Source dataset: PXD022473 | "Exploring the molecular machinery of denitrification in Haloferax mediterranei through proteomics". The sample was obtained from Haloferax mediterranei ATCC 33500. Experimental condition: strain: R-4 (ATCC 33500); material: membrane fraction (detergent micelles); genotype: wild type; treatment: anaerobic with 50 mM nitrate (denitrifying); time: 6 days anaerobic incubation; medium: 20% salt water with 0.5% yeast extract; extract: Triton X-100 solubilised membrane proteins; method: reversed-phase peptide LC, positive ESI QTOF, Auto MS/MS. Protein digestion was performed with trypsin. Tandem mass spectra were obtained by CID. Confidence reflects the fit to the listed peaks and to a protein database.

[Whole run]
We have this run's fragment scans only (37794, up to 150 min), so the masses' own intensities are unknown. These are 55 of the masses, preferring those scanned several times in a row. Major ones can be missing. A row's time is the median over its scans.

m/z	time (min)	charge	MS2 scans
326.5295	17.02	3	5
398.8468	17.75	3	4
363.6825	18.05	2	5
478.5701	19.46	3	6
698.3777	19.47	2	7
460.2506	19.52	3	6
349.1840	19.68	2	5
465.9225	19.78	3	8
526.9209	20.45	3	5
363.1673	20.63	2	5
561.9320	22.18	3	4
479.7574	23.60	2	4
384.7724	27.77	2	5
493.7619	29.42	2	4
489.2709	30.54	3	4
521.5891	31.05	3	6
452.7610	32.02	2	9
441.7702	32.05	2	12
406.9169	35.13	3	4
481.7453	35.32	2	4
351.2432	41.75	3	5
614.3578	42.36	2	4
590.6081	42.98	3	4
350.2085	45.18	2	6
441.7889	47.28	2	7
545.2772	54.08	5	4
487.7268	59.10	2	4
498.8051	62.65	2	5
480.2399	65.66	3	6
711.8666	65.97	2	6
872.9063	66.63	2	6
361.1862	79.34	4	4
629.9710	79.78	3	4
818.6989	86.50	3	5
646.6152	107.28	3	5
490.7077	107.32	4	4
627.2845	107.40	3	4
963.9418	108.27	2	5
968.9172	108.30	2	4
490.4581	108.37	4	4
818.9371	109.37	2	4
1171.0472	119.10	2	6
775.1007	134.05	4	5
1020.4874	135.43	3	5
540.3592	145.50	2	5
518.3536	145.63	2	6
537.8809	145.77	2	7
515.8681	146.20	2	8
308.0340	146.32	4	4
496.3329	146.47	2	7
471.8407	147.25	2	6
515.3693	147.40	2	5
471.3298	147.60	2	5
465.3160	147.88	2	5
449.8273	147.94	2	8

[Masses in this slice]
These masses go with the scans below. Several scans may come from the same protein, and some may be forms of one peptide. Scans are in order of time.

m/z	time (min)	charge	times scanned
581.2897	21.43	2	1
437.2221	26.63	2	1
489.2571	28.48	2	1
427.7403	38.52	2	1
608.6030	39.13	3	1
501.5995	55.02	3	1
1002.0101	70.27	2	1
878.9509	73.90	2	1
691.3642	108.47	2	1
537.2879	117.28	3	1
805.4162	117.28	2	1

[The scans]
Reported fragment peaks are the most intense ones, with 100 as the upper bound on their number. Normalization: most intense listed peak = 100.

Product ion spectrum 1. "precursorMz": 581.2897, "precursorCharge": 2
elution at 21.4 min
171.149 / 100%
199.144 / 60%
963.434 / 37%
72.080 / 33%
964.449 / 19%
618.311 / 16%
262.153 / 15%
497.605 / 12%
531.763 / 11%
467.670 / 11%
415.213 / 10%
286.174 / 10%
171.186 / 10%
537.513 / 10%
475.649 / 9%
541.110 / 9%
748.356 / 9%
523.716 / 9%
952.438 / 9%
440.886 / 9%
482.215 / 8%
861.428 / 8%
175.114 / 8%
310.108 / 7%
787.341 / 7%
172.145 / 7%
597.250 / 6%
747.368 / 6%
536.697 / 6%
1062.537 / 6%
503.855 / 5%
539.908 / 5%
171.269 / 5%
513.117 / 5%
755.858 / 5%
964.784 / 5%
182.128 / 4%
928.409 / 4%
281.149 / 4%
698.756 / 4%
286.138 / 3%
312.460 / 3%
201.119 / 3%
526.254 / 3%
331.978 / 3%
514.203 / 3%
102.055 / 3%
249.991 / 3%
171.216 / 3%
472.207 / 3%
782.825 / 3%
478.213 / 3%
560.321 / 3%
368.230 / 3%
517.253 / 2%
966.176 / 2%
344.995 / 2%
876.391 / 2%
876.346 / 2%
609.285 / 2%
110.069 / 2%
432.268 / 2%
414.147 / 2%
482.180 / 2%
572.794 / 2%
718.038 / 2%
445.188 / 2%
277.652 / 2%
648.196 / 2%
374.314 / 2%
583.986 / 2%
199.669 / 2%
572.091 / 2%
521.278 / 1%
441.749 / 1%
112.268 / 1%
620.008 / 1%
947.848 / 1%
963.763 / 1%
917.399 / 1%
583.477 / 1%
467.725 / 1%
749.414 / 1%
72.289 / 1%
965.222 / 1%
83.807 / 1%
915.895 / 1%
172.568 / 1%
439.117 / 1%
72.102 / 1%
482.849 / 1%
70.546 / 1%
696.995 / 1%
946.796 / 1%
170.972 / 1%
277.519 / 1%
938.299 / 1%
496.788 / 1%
Potential peptides:
* VVSEEGEGISR	confident, 99%
Labelled peaks:
mz,ion
72.080,imm V
102.055,imm E
171.149,a2
199.144,b2
262.153,y2
281.149,y5 2+
286.174,b3
415.213,b4
445.188,int VSEE
482.215,y9 2+
526.254,b5-H2O
531.763,y10 2+
618.311,y6
747.368,y7
787.341,b8
876.391,y8
963.434,y9

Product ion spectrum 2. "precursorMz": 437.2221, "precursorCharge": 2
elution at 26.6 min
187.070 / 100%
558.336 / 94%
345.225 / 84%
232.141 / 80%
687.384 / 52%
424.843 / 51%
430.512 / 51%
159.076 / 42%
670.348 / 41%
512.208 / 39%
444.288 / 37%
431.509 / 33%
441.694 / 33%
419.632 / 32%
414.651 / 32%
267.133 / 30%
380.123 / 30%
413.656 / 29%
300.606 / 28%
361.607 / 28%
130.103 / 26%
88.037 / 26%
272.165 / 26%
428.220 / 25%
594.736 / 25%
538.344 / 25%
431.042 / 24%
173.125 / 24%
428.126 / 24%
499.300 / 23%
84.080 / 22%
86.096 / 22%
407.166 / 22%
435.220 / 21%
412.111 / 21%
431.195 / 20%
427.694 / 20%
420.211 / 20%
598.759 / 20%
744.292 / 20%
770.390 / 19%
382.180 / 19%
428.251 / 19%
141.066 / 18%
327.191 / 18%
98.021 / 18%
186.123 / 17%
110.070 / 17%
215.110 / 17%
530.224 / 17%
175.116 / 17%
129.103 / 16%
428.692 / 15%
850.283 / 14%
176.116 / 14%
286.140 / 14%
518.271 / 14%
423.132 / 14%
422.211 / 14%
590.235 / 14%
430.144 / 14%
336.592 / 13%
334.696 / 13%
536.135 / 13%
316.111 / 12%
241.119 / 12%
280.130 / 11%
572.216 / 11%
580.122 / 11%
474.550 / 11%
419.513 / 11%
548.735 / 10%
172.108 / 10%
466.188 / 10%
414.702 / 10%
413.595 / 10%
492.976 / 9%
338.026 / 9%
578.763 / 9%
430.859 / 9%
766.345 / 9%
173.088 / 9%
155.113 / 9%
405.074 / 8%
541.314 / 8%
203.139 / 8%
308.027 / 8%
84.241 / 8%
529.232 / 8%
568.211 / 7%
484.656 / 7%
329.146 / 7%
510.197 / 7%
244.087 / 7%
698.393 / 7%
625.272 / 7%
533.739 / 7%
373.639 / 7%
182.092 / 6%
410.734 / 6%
Potential peptides:
* DAENVLGR	fairly confident, 90%
Labelled peaks:
mz,ion
86.096,imm L/I
159.076,a2
175.116,y1
187.070,b2
215.110,y2-NH3
232.141,y2
316.111,b3
345.225,y3
428.220,precursor-H2O 2+
444.288,y4
512.208,b5-NH3
529.232,b5
541.314,y5-NH3
558.336,y5
625.272,b6-NH3
670.348,y6-NH3
687.384,y6

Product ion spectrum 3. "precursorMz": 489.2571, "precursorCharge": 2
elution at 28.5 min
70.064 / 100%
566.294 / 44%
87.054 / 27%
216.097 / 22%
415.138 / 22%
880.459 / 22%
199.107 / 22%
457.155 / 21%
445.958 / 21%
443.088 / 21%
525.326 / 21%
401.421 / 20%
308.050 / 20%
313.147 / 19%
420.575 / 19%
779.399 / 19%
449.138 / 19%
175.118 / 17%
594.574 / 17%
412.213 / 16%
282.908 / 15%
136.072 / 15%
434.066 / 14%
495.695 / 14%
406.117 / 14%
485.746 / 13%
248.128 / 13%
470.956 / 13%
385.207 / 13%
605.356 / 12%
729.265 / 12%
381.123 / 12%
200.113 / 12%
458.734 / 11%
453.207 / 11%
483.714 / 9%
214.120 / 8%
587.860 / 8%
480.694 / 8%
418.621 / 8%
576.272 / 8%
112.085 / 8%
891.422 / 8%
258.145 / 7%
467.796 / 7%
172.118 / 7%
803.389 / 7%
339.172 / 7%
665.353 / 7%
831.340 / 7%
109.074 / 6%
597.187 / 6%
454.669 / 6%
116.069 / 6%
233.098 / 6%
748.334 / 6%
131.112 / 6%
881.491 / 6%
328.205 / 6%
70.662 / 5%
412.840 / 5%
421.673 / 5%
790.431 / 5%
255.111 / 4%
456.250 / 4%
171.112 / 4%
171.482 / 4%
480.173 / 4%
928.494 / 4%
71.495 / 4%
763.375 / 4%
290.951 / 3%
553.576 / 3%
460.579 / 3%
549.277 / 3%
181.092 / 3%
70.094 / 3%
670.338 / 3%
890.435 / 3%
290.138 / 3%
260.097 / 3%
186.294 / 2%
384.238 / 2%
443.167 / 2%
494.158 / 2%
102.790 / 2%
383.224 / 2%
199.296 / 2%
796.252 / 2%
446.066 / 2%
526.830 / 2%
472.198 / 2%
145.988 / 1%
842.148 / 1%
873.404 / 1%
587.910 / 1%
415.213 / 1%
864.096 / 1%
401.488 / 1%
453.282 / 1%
Potential peptides:
* PTNVIYDR	confident, 99%
Labelled peaks:
mz,ion
70.064,imm P
87.054,imm N
112.085,imm R-NH3
136.072,imm Y
171.112,a2
175.118,y1
199.107,b2
290.138,y2
313.147,b3
412.213,b4
453.207,y3
549.277,y4-NH3
566.294,y4
665.353,y5
779.399,y6
803.389,b7
880.459,y7

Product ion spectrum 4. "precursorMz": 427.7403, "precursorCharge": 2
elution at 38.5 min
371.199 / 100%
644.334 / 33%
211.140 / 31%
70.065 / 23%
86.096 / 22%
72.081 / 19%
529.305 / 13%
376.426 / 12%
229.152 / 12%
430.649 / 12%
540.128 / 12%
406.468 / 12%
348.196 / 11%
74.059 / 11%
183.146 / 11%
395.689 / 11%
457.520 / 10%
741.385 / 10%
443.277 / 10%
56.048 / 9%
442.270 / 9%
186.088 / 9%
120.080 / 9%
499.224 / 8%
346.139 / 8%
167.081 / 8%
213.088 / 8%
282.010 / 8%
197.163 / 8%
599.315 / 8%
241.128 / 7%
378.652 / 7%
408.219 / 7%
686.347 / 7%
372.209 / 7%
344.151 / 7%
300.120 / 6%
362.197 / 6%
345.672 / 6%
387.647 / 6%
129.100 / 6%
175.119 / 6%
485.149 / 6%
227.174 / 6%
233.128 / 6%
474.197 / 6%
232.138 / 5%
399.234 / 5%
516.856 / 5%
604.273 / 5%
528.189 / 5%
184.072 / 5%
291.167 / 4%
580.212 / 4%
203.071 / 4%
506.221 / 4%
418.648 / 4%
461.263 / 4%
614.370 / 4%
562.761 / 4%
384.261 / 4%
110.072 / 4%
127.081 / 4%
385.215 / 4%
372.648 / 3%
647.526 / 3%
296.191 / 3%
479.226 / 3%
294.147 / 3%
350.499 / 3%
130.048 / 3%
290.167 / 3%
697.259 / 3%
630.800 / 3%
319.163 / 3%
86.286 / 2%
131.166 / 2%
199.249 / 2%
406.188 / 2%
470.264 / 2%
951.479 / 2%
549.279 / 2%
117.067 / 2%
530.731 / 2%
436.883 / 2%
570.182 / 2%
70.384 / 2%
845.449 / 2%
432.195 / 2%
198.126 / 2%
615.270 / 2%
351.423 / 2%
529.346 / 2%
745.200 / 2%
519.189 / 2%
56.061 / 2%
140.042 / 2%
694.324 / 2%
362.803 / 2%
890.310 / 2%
Potential peptides:
* LPDSPLGR	confident, 99%
Labelled peaks:
mz,ion
70.065,imm P
86.096,imm L/I
175.119,y1
183.146,a2
211.140,b2
232.138,y2
362.197,y7-H2O 2+
371.199,y7 2+
442.270,y4
529.305,y5
644.334,y6
741.385,y7

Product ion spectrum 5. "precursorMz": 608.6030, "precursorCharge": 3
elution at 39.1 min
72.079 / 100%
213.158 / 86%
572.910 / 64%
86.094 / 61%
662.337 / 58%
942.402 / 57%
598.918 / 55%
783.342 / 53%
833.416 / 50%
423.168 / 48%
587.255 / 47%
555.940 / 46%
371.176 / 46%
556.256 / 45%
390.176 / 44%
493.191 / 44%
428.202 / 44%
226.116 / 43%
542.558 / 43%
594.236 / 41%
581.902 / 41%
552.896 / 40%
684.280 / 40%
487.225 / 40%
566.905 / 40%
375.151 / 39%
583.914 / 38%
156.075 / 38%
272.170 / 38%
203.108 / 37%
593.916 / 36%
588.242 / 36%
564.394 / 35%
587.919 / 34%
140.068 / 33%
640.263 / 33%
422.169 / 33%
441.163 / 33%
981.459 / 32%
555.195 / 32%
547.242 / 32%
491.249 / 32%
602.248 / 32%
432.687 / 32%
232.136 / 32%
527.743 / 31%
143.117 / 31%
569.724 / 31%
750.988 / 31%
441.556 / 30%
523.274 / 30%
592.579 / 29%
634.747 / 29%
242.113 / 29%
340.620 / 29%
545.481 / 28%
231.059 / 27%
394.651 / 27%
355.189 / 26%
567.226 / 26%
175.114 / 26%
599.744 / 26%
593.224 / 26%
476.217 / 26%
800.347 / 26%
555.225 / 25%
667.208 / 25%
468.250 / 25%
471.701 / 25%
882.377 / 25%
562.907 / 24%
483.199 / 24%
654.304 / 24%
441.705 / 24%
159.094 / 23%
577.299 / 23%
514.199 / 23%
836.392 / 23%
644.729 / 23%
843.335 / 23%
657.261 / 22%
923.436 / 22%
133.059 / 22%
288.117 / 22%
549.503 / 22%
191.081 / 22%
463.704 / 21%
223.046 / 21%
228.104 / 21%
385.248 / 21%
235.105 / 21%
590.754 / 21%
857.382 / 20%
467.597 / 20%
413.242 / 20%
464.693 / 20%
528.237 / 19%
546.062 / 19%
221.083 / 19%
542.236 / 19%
Potential peptides:
* SHGVDTEGVVWDDDHR	fairly confident, 90%
Labelled peaks:
mz,ion
72.079,imm V
159.094,imm W
422.169,y6 2+
441.705,b9 2+
471.701,y7 2+
542.236,y4
657.261,y5
783.342,b8
800.347,y14 2+
843.335,y6
942.402,y7
981.459,b10

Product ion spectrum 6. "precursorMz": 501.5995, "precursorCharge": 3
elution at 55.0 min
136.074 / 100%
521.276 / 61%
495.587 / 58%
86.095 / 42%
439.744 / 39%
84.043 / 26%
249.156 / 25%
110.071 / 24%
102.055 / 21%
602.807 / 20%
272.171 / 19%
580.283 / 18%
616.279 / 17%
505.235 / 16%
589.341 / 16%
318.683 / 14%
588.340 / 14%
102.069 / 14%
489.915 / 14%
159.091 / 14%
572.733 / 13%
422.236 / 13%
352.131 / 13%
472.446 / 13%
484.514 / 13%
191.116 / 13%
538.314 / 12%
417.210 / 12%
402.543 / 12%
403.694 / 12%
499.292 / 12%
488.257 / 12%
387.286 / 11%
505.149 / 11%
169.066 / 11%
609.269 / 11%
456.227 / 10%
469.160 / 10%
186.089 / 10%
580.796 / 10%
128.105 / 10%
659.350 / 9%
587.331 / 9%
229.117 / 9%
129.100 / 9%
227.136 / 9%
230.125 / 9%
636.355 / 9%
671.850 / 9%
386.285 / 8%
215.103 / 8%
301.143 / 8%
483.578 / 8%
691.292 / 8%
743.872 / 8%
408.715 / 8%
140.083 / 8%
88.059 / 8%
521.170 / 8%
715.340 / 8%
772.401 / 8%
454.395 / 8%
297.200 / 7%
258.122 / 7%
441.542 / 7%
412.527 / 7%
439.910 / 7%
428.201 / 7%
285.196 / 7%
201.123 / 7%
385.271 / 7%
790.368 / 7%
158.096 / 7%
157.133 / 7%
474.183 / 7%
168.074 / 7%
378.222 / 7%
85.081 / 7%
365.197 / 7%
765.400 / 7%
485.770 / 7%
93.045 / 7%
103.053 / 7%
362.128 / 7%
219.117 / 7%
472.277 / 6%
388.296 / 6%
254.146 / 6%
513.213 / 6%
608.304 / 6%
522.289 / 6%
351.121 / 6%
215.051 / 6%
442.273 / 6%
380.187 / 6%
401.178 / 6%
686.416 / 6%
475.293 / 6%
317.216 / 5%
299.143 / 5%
Potential peptides:
* QGLYYLEHGVAPR	confident, 99%
Labelled peaks:
mz,ion
84.043,imm E-H2O
86.095,imm L/I
102.055,imm E
110.071,imm H
136.074,imm Y
168.074,b2-H2O
186.089,b2
272.171,y2
318.683,y6 2+
439.744,y8 2+
442.273,y4
495.587,precursor-H2O 3+
499.292,y5
521.276,y9 2+
602.807,y10 2+
636.355,y6
659.350,y11 2+
765.400,y7

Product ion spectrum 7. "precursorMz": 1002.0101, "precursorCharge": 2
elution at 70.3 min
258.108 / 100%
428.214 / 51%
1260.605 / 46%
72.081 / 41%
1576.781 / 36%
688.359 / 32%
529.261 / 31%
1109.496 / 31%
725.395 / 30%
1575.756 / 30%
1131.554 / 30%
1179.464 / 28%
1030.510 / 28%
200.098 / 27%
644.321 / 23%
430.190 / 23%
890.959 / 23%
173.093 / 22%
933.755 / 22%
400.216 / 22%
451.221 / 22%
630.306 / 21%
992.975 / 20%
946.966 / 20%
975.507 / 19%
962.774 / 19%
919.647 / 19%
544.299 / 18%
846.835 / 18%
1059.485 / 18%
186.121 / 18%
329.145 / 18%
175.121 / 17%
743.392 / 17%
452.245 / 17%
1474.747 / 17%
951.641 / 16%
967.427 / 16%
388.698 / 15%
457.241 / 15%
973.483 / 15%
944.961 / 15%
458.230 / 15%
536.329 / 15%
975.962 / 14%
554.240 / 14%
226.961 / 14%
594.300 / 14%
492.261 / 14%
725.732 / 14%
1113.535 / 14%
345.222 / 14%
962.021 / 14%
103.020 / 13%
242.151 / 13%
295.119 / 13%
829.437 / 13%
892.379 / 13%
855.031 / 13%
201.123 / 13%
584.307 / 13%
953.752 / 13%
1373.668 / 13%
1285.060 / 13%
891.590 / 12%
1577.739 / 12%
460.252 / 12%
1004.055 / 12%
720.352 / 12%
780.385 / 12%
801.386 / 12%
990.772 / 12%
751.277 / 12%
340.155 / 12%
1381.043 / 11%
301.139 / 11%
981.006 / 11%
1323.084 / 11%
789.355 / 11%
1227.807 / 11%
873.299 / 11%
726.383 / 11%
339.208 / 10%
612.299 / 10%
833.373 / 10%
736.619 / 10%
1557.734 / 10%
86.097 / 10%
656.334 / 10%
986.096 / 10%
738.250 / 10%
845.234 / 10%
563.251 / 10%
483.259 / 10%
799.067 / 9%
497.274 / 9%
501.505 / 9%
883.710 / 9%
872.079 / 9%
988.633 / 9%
Potential peptides:
* ADAAVTTLETNEVDLDAVR	confident, 99%
Labelled peaks:
mz,ion
72.081,imm V
86.097,imm L/I
175.121,y1
242.151,int AAV
258.108,b3
329.145,b4
345.222,y3
400.216,a5
428.214,b5
460.252,y4
529.261,b6
612.299,b7-H2O
630.306,b7
688.359,y6
725.395,b8-H2O
743.392,b8
973.483,b10
992.975,precursor-H2O 2+
1030.510,y9
1113.535,y10-H2O
1131.554,y10
1260.605,y11
1373.668,y12
1474.747,y13
1575.756,y14

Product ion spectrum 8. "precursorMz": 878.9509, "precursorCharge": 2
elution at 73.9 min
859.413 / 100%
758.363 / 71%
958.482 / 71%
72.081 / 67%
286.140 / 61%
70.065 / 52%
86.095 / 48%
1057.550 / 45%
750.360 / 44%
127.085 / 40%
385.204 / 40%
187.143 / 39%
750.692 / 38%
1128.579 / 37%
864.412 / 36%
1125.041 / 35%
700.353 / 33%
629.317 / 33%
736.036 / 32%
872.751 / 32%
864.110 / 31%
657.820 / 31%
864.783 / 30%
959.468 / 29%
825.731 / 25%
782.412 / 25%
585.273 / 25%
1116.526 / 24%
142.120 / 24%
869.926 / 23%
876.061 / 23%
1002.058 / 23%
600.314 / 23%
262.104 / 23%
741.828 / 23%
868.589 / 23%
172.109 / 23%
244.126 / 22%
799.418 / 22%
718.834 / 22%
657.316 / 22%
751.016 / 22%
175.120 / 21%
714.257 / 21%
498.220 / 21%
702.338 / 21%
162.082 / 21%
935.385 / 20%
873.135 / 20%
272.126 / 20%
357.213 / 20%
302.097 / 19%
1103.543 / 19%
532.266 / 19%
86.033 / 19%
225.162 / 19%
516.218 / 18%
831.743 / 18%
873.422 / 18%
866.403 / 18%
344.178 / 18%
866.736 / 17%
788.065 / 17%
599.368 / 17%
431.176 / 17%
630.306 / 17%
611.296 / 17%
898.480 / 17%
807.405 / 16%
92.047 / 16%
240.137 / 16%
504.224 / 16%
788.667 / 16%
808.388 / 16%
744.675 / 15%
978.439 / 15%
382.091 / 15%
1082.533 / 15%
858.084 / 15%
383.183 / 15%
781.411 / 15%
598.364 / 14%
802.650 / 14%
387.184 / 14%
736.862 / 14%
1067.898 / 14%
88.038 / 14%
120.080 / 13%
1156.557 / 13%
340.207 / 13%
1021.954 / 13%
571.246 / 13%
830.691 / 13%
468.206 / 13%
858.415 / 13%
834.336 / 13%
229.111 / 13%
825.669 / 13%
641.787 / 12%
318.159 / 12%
Potential peptides:
* TLEGDIAVVTPEDIER	confident, 99%
Labelled peaks:
mz,ion
70.065,imm P
72.081,imm V
86.095,imm L/I
88.038,imm D
175.120,y1
187.143,a2
286.140,int GDI
302.097,int EGD
344.178,b3
498.220,b5-H2O
532.266,y4
611.296,b6-H2O
629.317,b6
700.353,b7
758.363,y6
781.411,b8-H2O
799.418,b8
859.413,y7
898.480,b9
958.482,y8
1057.550,y9
1128.579,y10

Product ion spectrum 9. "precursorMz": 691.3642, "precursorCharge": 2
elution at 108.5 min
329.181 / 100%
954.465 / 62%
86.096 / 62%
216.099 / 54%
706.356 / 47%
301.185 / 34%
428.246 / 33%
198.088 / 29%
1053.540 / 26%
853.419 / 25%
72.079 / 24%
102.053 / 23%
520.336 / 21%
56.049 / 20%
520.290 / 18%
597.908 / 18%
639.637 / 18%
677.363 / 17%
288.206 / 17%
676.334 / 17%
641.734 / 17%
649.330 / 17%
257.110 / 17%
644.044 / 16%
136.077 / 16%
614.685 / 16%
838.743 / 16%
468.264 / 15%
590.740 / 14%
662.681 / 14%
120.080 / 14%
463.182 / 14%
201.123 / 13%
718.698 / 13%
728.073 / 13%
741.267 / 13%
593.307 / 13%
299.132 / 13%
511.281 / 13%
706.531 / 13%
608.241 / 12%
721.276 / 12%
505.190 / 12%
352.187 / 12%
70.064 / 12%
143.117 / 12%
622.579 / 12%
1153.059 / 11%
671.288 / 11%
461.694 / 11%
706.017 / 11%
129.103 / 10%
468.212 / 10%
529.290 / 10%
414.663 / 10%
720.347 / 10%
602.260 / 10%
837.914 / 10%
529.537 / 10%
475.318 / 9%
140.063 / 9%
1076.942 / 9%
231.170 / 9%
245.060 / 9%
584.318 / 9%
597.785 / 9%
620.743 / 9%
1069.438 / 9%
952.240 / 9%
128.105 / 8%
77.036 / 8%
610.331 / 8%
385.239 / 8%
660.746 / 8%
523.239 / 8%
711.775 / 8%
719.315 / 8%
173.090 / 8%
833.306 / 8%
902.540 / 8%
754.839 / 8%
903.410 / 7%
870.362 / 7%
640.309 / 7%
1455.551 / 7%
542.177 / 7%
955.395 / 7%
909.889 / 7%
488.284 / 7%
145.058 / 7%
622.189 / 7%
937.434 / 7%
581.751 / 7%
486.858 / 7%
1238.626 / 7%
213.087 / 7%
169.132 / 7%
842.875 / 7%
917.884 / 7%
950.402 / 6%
Potential peptides:
* [Carbamyl]-TALVTFGETMLR	fairly confident, 90%
Labelled peaks:
mz,ion
72.079,imm V
86.096,imm L/I
102.053,imm E
120.080,imm F
145.058,b1
198.088,b2-H2O
201.123,int VT
216.099,b2
288.206,y2
301.185,a3
329.181,b3
428.246,b4
511.281,b5-H2O
520.290,y4
529.290,b5
610.331,y11-H2O 2+
649.330,y5
706.356,y6
853.419,y7
937.434,y8-NH3
954.465,y8
1053.540,y9

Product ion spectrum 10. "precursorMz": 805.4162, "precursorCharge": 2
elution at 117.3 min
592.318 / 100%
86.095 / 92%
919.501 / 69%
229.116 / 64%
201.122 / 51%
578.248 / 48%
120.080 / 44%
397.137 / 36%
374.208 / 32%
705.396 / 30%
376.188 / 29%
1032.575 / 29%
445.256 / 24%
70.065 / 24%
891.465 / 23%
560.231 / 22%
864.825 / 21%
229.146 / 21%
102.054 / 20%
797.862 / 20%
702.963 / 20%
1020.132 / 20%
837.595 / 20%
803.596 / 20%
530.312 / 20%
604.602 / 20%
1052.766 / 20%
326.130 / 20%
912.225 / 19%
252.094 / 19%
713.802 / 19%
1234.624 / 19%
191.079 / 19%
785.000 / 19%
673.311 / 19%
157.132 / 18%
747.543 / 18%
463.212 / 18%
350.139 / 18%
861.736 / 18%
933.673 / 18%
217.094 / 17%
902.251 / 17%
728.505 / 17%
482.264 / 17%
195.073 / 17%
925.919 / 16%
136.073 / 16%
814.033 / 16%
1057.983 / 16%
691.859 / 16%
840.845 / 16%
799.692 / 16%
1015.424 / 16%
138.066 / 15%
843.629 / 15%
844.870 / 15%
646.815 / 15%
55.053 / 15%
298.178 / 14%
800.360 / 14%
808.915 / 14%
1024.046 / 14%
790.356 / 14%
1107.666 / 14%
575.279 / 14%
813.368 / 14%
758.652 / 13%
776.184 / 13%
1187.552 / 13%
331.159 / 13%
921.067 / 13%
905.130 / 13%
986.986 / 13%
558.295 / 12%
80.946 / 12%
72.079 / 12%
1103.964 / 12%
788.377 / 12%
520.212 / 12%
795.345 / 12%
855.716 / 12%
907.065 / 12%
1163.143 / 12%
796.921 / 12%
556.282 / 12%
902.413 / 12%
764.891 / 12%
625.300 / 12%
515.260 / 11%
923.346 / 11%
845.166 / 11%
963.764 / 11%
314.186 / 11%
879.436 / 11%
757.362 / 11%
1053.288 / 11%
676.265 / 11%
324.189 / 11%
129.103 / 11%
Potential peptides:
* DLFDSIDVLFAAQR	confident, 99%
Labelled peaks:
mz,ion
72.079,imm V
86.095,imm L/I
120.080,imm F
201.122,a2
229.116,b2
374.208,y3
376.188,b3
445.256,y4
560.231,b5-H2O
575.279,y5-NH3
578.248,b5
592.318,y5
673.311,b6-H2O
705.396,y6
919.501,y8
1032.575,y9
1234.624,y11

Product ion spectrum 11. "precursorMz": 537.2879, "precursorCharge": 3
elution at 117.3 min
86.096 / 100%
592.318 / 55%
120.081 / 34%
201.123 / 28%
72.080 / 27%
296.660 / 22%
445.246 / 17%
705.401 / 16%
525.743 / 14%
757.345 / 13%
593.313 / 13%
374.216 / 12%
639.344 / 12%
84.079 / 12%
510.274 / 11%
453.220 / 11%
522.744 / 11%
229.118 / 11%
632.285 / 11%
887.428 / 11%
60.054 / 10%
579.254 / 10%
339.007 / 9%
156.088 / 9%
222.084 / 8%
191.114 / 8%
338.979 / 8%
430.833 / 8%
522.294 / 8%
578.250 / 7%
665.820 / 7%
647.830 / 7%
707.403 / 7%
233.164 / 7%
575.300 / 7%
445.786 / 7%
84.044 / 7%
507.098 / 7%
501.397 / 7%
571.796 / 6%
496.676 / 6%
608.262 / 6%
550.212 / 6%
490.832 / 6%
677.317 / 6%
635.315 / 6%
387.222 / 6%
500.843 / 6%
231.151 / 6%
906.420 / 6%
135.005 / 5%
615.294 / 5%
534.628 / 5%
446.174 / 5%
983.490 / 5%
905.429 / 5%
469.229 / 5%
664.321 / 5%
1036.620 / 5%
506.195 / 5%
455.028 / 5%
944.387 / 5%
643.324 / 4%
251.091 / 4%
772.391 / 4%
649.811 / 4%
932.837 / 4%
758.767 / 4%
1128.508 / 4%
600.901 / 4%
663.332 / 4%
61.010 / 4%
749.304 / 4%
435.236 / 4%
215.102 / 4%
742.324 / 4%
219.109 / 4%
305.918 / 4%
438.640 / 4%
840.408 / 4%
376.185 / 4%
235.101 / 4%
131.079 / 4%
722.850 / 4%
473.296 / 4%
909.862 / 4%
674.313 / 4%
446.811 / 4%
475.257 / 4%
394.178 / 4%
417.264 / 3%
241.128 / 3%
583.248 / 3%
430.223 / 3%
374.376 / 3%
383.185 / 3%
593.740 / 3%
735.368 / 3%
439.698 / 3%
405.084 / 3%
The same neutral mass as scan 10, in a different charge state and at about the same time. Recurring here: that scan's b2, b3, b5, y3, y4, y5 and y6.
Potential peptides:
* DLFDSIDVLFAAQR	fairly confident, 90%
Labelled peaks:
mz,ion
72.080,imm V
84.044,imm Q-NH3
86.096,imm L/I
120.081,imm F
201.123,a2
215.102,int DV
229.118,b2
296.660,y5 2+
374.216,y3
376.185,b3
445.246,y4
475.257,int DVLF
575.300,y5-NH3
578.250,b5
592.318,y5
705.401,y6
887.428,b8-H2O
905.429,b8

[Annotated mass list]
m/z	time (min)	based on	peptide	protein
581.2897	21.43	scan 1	VVSEEGEGISR	kdgK1
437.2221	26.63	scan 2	DAENVLGR	kdgK1
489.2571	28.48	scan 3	PTNVIYDR	kdgK1
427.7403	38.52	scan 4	LPDSPLGR	kdgK1
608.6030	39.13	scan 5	SHGVDTEGVVWDDDHR	kdgK1
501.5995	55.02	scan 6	QGLYYLEHGVAPR	kdgK1
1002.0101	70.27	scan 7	ADAAVTTLETNEVDLDAVR	kdgK1
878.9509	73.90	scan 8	TLEGDIAVVTPEDIER	kdgK1
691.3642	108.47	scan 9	[Carbamyl]-TALVTFGETMLR	kdgK1
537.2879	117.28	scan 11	DLFDSIDVLFAAQR	kdgK1
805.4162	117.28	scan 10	DLFDSIDVLFAAQR	kdgK1

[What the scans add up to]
- Scans 1, 2, 3, 4, 5, 6, 7, 8, 9, 10 and 11: 10 peptides of 2-keto-3-deoxygluconate kinase (kdgK1, I3R1Y9). These scans cover residues 2-13, 56-63, 71-126, 184-205 and 292-318 of its 318 residues.